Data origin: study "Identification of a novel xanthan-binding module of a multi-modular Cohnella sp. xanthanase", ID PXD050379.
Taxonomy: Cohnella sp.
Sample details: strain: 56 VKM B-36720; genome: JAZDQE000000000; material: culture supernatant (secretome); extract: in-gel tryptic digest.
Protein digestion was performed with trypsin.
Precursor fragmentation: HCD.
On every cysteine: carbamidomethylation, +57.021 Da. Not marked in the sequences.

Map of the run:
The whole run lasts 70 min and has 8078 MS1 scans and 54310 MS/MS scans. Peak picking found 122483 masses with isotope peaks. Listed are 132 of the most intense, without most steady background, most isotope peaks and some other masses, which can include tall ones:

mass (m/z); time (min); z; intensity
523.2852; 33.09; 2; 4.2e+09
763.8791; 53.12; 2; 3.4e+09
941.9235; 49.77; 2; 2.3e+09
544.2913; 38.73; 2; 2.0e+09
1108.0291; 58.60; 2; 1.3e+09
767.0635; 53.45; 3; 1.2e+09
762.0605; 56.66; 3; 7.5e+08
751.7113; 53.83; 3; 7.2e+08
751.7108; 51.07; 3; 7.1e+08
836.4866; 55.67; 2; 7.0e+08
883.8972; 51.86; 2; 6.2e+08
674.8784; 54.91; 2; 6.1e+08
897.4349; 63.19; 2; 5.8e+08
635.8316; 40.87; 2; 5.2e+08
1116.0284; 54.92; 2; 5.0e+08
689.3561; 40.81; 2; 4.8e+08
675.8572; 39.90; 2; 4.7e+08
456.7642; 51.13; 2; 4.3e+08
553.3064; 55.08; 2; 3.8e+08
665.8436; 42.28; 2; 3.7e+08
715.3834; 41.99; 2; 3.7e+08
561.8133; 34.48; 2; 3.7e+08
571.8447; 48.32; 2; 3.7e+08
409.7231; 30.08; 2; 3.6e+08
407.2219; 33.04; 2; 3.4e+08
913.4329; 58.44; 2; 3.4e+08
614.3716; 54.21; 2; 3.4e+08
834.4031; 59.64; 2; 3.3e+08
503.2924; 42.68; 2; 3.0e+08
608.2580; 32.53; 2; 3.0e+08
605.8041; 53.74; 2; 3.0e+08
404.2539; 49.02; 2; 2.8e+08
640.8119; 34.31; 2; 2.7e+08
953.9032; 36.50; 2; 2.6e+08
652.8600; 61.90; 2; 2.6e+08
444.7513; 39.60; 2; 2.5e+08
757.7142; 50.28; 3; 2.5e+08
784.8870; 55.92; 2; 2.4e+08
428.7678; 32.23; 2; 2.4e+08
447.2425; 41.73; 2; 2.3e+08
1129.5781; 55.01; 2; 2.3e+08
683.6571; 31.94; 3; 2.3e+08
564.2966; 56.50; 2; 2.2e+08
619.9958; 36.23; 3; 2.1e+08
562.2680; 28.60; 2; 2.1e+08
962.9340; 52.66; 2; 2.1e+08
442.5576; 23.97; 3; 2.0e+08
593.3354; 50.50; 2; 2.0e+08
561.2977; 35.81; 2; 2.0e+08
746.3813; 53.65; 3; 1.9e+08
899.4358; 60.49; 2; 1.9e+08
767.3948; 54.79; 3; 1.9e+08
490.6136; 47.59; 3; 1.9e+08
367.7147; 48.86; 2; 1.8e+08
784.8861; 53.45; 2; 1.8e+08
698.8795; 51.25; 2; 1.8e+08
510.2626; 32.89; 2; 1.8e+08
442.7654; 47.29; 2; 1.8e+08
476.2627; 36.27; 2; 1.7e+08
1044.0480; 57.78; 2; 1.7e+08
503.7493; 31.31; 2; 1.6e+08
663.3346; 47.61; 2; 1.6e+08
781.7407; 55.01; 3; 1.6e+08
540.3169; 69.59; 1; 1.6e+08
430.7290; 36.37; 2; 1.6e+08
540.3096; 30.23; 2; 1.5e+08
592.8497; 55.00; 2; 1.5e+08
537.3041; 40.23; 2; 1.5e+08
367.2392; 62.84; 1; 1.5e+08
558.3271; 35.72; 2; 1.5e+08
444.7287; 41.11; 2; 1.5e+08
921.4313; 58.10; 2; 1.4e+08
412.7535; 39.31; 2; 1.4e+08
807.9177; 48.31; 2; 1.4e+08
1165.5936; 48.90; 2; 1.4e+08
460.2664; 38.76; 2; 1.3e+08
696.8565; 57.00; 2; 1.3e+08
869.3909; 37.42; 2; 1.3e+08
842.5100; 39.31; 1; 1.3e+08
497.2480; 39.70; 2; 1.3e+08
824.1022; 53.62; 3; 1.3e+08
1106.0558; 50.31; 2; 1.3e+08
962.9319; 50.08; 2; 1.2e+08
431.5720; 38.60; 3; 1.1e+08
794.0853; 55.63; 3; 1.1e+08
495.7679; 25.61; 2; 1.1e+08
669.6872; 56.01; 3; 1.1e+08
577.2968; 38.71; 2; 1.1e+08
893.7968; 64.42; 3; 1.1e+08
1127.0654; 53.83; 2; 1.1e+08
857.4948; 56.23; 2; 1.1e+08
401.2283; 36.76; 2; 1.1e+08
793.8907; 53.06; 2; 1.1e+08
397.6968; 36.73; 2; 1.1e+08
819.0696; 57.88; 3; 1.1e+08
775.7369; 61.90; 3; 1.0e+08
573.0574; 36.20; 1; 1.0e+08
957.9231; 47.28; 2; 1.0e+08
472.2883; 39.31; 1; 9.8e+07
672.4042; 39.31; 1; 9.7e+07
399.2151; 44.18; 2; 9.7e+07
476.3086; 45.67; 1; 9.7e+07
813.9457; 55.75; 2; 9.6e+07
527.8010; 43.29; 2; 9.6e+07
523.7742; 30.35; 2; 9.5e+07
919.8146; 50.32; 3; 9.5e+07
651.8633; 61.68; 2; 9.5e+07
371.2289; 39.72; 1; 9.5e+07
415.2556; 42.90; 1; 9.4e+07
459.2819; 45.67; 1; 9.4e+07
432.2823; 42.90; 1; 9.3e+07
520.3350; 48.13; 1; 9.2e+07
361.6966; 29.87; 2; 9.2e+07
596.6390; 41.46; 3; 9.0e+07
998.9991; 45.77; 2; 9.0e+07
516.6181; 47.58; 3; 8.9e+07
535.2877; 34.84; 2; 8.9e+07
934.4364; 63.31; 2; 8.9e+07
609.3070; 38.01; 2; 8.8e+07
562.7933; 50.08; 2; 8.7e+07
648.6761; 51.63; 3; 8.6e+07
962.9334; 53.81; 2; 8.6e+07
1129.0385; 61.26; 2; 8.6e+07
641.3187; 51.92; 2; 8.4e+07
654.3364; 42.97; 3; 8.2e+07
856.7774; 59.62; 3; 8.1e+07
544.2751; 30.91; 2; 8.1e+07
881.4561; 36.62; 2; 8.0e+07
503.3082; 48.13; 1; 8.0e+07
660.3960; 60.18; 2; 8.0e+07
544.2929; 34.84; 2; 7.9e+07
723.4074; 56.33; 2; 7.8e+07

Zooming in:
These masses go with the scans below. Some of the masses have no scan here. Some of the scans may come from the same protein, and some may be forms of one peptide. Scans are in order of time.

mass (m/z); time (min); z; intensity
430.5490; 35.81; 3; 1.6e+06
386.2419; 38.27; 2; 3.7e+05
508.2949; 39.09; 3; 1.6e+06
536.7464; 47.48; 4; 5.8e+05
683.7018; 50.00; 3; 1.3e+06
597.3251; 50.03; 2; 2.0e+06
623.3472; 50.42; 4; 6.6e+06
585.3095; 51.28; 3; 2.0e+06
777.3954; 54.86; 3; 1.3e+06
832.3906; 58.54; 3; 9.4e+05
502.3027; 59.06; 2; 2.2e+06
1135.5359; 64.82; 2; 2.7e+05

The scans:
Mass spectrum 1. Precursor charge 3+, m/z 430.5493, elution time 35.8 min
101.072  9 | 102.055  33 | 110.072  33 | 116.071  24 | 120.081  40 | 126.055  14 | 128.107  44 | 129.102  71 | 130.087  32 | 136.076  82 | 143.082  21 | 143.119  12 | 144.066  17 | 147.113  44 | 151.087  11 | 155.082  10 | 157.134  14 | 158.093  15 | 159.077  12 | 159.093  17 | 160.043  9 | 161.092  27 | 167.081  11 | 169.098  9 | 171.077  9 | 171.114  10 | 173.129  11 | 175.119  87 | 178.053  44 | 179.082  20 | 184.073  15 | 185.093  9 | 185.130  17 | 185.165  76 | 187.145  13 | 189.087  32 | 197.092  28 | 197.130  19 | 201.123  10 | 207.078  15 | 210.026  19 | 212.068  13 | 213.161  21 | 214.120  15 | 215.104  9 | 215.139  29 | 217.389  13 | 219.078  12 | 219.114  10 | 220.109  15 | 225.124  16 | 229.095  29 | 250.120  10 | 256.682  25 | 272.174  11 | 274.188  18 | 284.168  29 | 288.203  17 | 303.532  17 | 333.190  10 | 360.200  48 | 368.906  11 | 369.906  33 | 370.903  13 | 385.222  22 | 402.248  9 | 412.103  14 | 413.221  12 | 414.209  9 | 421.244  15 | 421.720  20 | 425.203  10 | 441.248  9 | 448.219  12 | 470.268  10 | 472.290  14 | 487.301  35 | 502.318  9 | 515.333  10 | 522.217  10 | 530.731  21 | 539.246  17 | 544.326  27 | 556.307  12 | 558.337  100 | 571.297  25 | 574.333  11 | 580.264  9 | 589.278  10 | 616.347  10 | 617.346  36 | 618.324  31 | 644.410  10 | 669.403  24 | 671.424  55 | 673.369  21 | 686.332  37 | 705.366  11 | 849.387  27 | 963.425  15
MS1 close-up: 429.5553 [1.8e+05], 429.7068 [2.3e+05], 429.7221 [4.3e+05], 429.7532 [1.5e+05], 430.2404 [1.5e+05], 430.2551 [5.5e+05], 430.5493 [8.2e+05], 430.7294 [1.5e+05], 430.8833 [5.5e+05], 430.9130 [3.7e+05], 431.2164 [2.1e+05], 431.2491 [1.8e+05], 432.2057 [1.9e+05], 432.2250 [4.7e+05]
Fragment annotation: Imm-H at 110.072, y1-H2O at 129.102, y1-NH3 at 130.087, Imm-Y at 136.076, y1 at 147.113, Imm-W at 159.093, a2 at 185.165, b2 at 213.161, y2 at 284.168, y3 at 385.222, y6^2 at 425.203, b4 at 441.248, y8-NH3^2 at 530.731, y8^2 at 539.246, y4 at 571.297, y9-NH3^2 at 580.264, y5 at 686.332, y6 at 849.387, y7 at 963.425
Sequence: IVNNYDWTHK
Confidence in the match: firm, 99%
From: Tyrosine--tRNA ligase (tyrS, A0ABT6TIT7, Cohnella hashimotonis)

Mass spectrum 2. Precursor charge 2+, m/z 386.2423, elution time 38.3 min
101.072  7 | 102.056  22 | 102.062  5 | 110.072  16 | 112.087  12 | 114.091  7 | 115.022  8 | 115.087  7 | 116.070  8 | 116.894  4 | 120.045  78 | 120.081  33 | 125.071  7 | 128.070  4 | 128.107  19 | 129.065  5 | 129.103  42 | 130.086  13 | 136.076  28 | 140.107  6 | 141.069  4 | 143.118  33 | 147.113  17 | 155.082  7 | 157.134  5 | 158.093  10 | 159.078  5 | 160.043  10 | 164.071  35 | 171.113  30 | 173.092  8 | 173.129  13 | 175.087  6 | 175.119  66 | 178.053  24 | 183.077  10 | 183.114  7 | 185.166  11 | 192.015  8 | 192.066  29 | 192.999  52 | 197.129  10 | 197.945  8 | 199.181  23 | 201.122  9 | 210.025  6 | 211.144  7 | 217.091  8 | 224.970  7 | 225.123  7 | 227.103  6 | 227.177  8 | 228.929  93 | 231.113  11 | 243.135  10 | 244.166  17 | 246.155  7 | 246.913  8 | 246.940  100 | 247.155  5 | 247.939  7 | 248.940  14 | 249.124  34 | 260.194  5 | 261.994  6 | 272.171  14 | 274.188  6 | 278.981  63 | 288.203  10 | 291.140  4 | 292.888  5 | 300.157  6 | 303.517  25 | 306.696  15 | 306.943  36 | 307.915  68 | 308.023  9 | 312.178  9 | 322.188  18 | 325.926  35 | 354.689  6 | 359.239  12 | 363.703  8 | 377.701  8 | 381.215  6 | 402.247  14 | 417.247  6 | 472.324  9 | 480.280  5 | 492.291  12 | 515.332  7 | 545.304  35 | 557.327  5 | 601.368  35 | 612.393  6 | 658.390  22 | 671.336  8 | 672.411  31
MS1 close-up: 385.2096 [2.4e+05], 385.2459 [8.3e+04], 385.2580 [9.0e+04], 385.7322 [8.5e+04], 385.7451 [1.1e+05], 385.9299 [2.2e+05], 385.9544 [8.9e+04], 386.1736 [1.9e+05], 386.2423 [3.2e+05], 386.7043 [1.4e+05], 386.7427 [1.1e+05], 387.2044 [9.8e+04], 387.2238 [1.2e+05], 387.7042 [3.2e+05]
Fragment annotation: Imm-E at 102.056, Imm-R-NH3 at 112.087, a2 at 143.118, y1-NH3 at 158.093, b2 at 171.113, y1 at 175.119, y2 at 288.203, b3 at 300.157, y3 at 359.239, y4 at 472.324, y5 at 601.368, y6 at 658.390
Sequence: LGELALR
Confidence in the match: tentative, 45%
Competing matches: IGELAIR (tentative, 45%)
The I/L forms fit the peaks equally well.
From: Long-chain acyl-CoA synthetase (DFP98_14267, A0A3D9I1I3, Cohnella phaseoli)

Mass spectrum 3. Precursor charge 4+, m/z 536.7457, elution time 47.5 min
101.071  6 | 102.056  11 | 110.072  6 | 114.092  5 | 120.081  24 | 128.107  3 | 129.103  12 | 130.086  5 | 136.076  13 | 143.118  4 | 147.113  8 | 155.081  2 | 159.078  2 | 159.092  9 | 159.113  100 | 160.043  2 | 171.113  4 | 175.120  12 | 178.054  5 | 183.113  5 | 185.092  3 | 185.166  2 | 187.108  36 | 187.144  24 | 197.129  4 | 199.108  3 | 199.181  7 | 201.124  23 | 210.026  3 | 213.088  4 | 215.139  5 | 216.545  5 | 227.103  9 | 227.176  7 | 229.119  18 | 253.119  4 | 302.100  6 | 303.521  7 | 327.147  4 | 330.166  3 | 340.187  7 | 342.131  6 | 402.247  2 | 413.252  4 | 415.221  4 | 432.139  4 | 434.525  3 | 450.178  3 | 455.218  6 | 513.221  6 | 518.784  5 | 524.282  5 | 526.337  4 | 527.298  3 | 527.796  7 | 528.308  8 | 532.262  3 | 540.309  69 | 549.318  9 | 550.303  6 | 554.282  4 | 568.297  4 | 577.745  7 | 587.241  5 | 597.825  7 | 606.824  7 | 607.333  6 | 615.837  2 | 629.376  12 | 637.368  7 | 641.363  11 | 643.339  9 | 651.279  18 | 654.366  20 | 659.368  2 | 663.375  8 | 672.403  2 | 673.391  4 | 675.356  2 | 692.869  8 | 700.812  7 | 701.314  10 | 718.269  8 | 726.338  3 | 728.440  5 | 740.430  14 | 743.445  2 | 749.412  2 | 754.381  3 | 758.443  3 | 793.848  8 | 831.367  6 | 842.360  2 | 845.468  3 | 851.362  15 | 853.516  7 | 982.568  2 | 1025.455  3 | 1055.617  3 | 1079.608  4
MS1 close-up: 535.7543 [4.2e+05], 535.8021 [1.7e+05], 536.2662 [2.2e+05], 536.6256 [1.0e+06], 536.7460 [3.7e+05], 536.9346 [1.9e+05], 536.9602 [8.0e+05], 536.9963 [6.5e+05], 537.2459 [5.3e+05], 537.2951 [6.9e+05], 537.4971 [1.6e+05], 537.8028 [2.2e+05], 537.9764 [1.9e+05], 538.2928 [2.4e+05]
Fragment annotation: Imm-E at 102.056, Imm-H at 110.072, Imm-F at 120.081, y1 at 175.120, a2 at 201.124, b2 at 229.119, int(EGD) at 302.100, b3 at 330.166, y10^3 at 434.525, y3 at 450.178, y8^2 at 513.221, b5-H2O at 554.282, y9^2 at 577.745, y4 at 587.241, y10^2 at 651.279, y11^2 at 700.812, y11^2 13C at 701.314, y5 at 718.269, b7-H2O at 726.338, y6 at 831.367, y14-H2O^2 at 842.360, y14^2 at 851.362, y8 at 1025.455
Sequence: VETLEGDVFEGHLMHCDR
Confidence in the match: firm, 99%
From: DUF2642 domain-containing protein (KB449_29935, A0ABT6TS87, Cohnella hashimotonis)

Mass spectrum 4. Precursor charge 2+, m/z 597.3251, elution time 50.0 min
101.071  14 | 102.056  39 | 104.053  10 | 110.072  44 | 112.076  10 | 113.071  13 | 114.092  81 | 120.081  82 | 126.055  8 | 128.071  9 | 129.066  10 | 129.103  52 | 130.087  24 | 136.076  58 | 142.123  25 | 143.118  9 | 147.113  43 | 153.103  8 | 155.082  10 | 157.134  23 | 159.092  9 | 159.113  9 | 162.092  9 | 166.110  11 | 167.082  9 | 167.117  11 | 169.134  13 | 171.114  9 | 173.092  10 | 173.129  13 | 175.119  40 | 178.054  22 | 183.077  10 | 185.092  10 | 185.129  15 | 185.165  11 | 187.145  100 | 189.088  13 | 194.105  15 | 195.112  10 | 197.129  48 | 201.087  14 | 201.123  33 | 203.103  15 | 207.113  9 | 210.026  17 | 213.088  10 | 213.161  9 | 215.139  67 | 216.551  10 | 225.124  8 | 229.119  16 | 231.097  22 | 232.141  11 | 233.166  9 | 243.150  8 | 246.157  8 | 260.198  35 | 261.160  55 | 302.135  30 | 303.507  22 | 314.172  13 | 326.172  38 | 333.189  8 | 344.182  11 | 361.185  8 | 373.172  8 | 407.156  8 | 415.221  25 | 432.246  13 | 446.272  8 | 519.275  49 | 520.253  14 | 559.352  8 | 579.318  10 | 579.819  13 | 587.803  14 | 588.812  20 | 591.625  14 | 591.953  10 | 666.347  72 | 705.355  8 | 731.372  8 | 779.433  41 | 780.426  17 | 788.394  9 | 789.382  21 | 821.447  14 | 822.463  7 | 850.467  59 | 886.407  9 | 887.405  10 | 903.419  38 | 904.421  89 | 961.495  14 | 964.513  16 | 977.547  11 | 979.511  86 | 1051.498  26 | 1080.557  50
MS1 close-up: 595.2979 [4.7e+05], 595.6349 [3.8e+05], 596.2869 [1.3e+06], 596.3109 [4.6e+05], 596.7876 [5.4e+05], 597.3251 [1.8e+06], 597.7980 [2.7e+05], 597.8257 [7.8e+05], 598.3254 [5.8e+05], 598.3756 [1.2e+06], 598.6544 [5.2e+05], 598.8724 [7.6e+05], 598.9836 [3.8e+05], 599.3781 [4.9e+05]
Fragment annotation: -
Sequence: unassigned

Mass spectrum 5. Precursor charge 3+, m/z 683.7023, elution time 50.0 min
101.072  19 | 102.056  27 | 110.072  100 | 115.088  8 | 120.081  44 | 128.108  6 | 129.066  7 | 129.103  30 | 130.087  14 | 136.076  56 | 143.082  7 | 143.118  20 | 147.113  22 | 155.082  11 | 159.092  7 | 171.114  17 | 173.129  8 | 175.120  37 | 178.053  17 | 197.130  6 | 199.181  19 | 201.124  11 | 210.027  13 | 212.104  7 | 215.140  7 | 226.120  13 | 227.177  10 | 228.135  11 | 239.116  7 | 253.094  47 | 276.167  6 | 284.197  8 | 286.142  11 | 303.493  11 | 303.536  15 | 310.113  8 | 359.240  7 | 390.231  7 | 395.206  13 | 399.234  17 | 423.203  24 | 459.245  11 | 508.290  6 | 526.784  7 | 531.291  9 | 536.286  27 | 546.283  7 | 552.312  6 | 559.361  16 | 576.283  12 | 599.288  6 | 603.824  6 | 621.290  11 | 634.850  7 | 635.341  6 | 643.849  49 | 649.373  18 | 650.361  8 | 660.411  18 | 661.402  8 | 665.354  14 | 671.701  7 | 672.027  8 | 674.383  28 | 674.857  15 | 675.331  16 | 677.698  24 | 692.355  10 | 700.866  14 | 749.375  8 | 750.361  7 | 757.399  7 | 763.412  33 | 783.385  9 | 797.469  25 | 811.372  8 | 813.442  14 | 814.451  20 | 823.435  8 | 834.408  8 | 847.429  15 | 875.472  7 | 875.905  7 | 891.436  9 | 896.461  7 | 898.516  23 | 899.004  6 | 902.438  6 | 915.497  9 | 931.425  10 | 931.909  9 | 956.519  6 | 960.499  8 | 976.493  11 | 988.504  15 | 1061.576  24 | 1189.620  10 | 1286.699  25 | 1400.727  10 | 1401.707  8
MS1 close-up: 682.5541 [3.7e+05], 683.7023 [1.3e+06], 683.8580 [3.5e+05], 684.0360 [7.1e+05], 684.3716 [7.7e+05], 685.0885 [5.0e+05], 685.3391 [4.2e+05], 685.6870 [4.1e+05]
Fragment annotation: int(GA-CO) at 101.072, Imm-H at 110.072, int(GA) at 129.066, Imm-Y at 136.076, int(GI-CO) at 143.118, int(PG) at 155.082, int(GI) at 171.114, int(SI-CO) at 173.129, y1 at 175.120, int(IL-CO) at 199.181, int(SI) at 201.124, b4^2 at 212.104, int(PGA) at 226.120, int(IL) at 227.177, int(IN) at 228.135, int(TH) at 239.116, b2 at 253.094, int(GIL) at 284.197, int(DGI) at 286.142, b3 at 310.113, y3 at 359.240, y7-H2O^2 at 390.231, a4 at 395.206, y7^2 at 399.234, b4 at 423.203, b9^2 at 459.245, a5 at 508.290, y9^2 at 531.291, b5 at 536.286, y5 at 559.361, y12-H2O^2 at 634.850, y12-NH3^2 at 635.341, y12^2 at 643.849, b6 at 649.373, y6 at 660.411, precursor-H2O^3 at 677.698, y13-NH3^2 at 692.355, y13^2 at 700.866, y14^2 at 757.399, b7 at 763.412, y7 at 797.469, y8 at 898.516, y17^2 at 899.004, y18^2 at 956.519, b10 at 988.504, y9 at 1061.576, y11 at 1189.620, y12 at 1286.699, y13 at 1400.727
Sequence: HDGILINPGAYTHTSIALR
Confidence in the match: firm, 99%
From: 3-dehydroquinate dehydratase (aroQ, A0ABT6TES4, Cohnella hashimotonis)

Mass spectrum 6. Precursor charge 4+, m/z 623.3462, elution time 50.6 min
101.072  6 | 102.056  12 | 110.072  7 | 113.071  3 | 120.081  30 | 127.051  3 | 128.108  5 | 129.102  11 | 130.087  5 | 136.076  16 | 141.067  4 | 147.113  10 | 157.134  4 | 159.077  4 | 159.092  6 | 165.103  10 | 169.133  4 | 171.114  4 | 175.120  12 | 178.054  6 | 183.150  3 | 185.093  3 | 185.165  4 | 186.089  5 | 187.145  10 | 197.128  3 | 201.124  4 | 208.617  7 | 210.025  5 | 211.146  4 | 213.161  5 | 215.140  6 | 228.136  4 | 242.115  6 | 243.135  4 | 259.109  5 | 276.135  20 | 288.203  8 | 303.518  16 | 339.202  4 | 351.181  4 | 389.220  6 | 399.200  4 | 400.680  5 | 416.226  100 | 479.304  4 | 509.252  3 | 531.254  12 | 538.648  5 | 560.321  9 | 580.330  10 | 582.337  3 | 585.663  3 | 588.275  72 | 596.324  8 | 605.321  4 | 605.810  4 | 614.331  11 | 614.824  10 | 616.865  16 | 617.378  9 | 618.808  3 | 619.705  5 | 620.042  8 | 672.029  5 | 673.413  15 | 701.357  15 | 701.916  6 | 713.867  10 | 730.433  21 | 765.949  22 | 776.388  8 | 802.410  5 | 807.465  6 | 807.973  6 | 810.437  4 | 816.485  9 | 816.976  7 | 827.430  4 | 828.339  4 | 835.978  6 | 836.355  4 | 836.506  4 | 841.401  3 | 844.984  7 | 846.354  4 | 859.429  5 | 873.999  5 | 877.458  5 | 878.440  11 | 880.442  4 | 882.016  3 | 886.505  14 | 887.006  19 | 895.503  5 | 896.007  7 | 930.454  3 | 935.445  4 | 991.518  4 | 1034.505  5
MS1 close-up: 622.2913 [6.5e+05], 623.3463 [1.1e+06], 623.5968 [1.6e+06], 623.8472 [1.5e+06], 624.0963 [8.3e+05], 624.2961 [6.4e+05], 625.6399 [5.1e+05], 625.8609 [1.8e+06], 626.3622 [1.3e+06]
Fragment annotation: Imm-Q at 101.072, Imm-H at 110.072, Imm-F at 120.081, int(TG-H2O) at 141.067, int(TG) at 159.077, int(PV-CO) at 169.133, int(IG) at 171.114, y1 at 175.120, int(PS) at 185.093, int(VI-CO) at 185.165, int(GGA) at 186.089, int(TI-CO) at 187.145, int(PV) at 197.128, y4^2 at 208.617, int(VI) at 213.161, int(TI) at 215.140, int(IGG) at 228.136, int(PSG) at 242.115, b2-NH3 at 259.109, b2 at 276.135, y7^2 at 351.181, b3 at 389.220, y4-NH3 at 399.200, y4 at 416.226, y5 at 531.254, b10^2 at 560.321, y6 at 588.275, b11^2 at 616.865, b12^2 at 673.413, y7 at 701.357, b13^2 at 701.916, b14^2 at 730.433, b15^2 at 765.949, y8 at 802.410, b16-H2O^2 at 807.465, b16-H2O^2 13C at 807.973, b7 at 810.437, b16^2 at 816.485, b17-H2O^2 at 835.978, b17^2 at 844.984, y9 at 859.429, b18-H2O^2 at 886.505, b18-NH3^2 at 887.006, b18^2 at 895.503, b18^2 13C at 896.007
Sequence: FQLAGHRPVILIGGATGTIGDPSGR
Confidence in the match: firm, 99%
From: Tyrosine--tRNA ligase (tyrS, A0ABT6TIT7, Cohnella hashimotonis)

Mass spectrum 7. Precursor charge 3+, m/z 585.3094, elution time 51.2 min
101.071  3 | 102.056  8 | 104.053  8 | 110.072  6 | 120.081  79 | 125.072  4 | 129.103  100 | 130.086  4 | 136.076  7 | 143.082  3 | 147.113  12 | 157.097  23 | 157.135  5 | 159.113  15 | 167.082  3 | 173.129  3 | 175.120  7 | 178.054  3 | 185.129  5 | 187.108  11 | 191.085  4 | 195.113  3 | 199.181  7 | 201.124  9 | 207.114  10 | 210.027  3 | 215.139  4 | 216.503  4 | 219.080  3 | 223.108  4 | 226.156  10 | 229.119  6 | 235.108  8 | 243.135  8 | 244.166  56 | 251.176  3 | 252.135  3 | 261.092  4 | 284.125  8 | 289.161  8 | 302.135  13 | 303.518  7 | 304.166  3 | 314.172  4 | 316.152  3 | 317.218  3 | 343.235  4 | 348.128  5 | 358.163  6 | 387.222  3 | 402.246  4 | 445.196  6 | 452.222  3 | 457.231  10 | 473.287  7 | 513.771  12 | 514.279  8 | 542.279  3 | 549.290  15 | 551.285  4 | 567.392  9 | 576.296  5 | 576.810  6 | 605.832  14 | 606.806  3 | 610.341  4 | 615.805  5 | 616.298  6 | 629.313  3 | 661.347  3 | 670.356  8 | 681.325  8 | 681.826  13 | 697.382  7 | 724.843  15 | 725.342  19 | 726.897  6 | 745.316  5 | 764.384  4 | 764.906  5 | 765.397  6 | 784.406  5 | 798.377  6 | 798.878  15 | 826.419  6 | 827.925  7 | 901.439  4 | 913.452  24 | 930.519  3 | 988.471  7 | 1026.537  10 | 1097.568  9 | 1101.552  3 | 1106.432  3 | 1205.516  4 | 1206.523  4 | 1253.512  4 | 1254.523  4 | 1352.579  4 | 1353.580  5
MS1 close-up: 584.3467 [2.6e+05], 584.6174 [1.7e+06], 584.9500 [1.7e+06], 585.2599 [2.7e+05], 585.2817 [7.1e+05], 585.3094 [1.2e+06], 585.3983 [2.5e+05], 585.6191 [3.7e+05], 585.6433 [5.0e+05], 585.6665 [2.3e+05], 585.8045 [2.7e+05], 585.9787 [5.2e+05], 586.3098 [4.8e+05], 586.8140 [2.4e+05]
Fragment annotation: Imm-E at 102.056, Imm-H at 110.072, a2 at 159.113, y1 at 175.120, b2 at 187.108, b3-H2O at 284.125, y3 at 289.161, b3 at 302.135, y4 at 402.246, y5 at 473.287, y11^2 at 549.290, y12^2 at 605.832, y6 at 610.341, y13-H2O^2 at 661.347, y13^2 at 670.356, y7 at 697.382, y14^2 at 726.897, y15^2 at 784.406, y16^2 at 827.925, y11 at 1097.568
Sequence: VSDLELE(+14.02)VSASHAIGGR
Confidence in the match: fair, 80%
From: Tyrosine--tRNA ligase (tyrS, A0ABT6TIT7, Cohnella hashimotonis), if the peptide is right

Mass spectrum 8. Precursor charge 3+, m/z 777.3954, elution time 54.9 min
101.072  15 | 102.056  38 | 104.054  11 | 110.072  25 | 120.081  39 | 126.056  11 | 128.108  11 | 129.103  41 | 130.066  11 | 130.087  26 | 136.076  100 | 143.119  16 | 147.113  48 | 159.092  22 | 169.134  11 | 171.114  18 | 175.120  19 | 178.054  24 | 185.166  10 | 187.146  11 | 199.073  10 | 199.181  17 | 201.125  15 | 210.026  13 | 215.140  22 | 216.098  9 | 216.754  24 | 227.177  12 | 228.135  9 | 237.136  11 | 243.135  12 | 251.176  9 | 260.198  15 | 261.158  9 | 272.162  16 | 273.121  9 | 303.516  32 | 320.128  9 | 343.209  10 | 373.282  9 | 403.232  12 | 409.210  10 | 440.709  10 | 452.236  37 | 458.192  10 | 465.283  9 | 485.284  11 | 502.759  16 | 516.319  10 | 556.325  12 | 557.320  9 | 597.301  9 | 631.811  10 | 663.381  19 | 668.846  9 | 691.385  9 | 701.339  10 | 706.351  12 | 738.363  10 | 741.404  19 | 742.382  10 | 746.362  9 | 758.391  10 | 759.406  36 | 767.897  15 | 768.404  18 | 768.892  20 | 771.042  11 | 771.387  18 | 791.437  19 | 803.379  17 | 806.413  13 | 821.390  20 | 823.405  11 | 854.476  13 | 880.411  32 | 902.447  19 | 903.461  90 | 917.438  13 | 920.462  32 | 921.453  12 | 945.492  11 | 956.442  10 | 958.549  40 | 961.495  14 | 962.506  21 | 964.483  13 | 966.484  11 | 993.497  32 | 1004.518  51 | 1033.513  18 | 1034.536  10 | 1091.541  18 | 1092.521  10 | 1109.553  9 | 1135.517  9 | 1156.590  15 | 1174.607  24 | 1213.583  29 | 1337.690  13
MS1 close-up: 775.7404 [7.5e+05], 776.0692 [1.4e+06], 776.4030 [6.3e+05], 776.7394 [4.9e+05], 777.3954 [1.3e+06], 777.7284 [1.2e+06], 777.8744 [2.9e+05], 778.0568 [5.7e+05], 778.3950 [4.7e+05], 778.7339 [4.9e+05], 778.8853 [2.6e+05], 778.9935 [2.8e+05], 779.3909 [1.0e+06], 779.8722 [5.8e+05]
Fragment annotation: Imm-Q at 101.072, Imm-H at 110.072, y1-H2O at 129.103, y1-NH3 at 130.087, Imm-Y at 136.076, y1 at 147.113, b2 at 237.136, int(GIT) at 272.162, b8^2 at 440.709, y8^2 at 452.236, y9^2 at 502.759, y6 at 691.385, precursor-H2O^3 at 771.387, y7 at 806.413, b8 at 880.411, y8 at 903.461, b9 at 993.497, y9 at 1004.518, y11 at 1174.607, b11 at 1213.583, y12 at 1337.690
Sequence: VHLNCAQGLYGITPDLTCLGK
Confidence in the match: firm, 98%
From: Glutamate-1-semialdehyde 2,1-aminomutase (hemL, A0ABT6TDF4, Cohnella hashimotonis)

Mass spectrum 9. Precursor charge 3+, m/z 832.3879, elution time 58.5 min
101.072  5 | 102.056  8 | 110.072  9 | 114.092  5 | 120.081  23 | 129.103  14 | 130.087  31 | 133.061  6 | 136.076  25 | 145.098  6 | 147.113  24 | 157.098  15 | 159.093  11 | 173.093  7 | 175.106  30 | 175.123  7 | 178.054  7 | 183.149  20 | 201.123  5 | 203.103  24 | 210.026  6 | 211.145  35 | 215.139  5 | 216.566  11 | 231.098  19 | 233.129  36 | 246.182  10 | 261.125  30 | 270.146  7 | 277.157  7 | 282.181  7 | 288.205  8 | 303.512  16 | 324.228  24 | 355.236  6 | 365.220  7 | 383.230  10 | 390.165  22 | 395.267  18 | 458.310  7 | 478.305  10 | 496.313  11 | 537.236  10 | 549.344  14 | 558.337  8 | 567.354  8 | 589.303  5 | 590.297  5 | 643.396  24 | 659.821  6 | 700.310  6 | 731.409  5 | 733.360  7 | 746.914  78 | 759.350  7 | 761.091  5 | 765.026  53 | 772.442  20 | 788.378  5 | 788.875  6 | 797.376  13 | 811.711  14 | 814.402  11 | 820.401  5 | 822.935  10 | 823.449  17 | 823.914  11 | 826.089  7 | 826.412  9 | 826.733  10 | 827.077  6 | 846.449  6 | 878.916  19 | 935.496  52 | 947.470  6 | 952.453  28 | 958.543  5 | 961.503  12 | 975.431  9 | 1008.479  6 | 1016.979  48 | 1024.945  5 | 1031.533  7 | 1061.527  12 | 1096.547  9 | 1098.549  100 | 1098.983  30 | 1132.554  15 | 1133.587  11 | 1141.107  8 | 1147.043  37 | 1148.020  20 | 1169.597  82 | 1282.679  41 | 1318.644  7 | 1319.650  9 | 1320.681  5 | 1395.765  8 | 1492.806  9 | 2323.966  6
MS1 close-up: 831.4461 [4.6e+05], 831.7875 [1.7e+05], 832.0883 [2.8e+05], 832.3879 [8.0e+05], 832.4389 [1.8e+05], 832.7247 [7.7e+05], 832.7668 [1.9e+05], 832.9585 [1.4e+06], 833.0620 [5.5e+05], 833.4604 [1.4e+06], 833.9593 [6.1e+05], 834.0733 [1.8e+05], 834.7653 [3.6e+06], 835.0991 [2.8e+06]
Fragment annotation: Imm-Q at 101.072, Imm-E at 102.056, Imm-F at 120.081, y1-H2O at 129.103, y1-NH3 at 130.087, Imm-Y at 136.076, y1 at 147.113, Imm-W at 159.093, a2 at 175.106, b2 at 203.103, y2 at 246.182, int(PYE) at 390.165, int(PYEF) at 537.236, y11^2 at 659.821, y6 at 731.409, y12^2 at 733.360, y18^3 at 765.026, y13-H2O^2 at 788.378, y13-NH3^2 at 788.875, y14^2 at 878.916, y8 at 947.470, y15^2 at 952.453, y16^2 at 1016.979, y9 at 1061.527, y10 at 1132.554, y18^2 at 1147.043, y11 at 1318.644, y11 13C at 1319.650
Sequence: TTPYEFYQFWANTDDRDVVK
Confidence in the match: firm, 99%
From: Tyrosine--tRNA ligase (tyrS, A0ABT6TIT7, Cohnella hashimotonis)

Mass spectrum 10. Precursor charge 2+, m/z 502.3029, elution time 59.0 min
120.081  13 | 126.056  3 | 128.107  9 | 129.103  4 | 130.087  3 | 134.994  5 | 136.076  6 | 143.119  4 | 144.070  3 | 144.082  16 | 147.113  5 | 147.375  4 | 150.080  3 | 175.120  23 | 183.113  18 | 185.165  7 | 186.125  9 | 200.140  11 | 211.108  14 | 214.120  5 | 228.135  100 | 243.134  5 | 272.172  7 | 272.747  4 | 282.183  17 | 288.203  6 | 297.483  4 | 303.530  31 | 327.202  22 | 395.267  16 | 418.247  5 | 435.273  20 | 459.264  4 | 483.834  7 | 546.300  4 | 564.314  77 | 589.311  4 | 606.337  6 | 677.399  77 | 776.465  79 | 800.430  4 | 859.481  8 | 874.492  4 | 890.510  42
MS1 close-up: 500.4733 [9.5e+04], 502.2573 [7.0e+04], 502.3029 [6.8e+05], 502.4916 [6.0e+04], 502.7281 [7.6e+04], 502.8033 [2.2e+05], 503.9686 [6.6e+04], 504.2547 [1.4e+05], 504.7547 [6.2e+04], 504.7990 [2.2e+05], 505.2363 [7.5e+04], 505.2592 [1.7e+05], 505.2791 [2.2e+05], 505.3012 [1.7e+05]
Fragment annotation: Imm-F at 120.081, y1 at 175.120, int(NV-CO) at 186.125, a2 at 200.140, b2-NH3 at 211.108, int(NV) at 214.120, b2 at 228.135, int(IE) at 243.134, y2 at 288.203, b3 at 327.202, y3-NH3 at 418.247, y3 at 435.273, y4-H2O at 546.300, y4 at 564.314, y5 at 677.399, y6 at 776.465, y7 at 890.510
Sequence: INVIEFLR
Confidence in the match: firm, 99%
From: Tyrosine--tRNA ligase (tyrS, A0ABT6TIT7, Cohnella hashimotonis)

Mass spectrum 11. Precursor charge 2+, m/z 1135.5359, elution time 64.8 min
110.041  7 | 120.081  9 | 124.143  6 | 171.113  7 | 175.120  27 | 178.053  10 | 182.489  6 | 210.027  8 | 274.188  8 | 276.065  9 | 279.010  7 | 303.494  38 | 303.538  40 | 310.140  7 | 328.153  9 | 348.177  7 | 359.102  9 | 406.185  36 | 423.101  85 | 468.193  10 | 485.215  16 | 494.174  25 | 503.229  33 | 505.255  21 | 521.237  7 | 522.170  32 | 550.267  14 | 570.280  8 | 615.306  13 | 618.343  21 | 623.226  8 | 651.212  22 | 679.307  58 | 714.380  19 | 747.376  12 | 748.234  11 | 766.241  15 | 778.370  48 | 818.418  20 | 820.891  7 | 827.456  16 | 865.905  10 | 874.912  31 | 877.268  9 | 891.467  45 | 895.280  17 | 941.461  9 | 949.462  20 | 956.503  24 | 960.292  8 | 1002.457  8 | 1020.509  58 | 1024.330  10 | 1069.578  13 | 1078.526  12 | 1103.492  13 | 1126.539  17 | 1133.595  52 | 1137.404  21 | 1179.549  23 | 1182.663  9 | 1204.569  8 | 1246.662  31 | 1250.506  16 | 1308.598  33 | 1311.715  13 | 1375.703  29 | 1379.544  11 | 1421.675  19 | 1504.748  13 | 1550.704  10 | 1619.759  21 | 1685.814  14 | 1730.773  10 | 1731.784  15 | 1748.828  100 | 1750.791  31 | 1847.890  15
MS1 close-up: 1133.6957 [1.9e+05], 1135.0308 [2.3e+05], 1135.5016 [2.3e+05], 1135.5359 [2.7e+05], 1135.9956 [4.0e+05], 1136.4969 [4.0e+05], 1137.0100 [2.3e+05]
Fragment annotation: Imm-F at 120.081, y1 at 175.120, int(PTE-H2O) at 310.140, int(PTE) at 328.153, y3 at 406.185, b6-H2O at 503.229, y4 at 505.255, b6 at 521.237, int(PTELE) at 570.280, y5 at 618.343, y6 at 747.376, y7 at 818.418, y15-H2O^2 at 865.905, y15^2 at 874.912, y8 at 949.462, y10 at 1179.549, y11 at 1308.598, y12 at 1421.675, y13 at 1550.704, y15-NH3 at 1731.784, y15 at 1748.828
Sequence: GTSFGAPTELETEMAELVCAR with an M+1 precursor
Confidence in the match: firm, 99%
From: Glutamate-1-semialdehyde 2,1-aminomutase (hemL, A0ABT6TDF4, Cohnella hashimotonis)

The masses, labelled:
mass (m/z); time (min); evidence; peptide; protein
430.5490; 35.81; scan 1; IVNNYDWTHK; tyrS
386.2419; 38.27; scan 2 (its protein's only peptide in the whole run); LGELALR (I or L uncertain); Long-chain acyl-CoA synthetase (A0A3D9I1I3) (rests on one peptide)
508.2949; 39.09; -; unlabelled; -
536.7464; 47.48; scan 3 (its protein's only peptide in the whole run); VETLEGDVFEGHLMHCDR; DUF2642 domain-containing protein (A0ABT6TS87) (rests on one peptide)
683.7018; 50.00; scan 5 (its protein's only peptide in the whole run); HDGILINPGAYTHTSIALR; aroQ (rests on one peptide)
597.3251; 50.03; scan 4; unlabelled; -
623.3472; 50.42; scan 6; FQLAGHRPVILIGGATGTIGDPSGR; tyrS
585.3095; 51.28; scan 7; VSDLELE(+14.02)VSASHAIGGR (uncertain); tyrS, if the peptide is right
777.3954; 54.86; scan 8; VHLNCAQGLYGITPDLTCLGK; hemL
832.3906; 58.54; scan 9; TTPYEFYQFWANTDDRDVVK; tyrS
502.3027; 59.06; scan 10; INVIEFLR; tyrS
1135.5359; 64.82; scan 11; GTSFGAPTELETEMAELVCAR with an M+1 precursor; hemL

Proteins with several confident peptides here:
- Scans 1, 6, 9 and 10: 4 peptides of Tyrosine--tRNA ligase (tyrS, A0ABT6TIT7, Cohnella hashimotonis). These scans cover residues 58-82, 121-138 and 248-267 of its 422 residues. Scan 7 may belong here too.
- Scans 8 and 11: 2 peptides of Glutamate-1-semialdehyde 2,1-aminomutase (hemL, A0ABT6TDF4, Cohnella hashimotonis). These scans cover residues 91-111 and 254-274 of its 433 residues.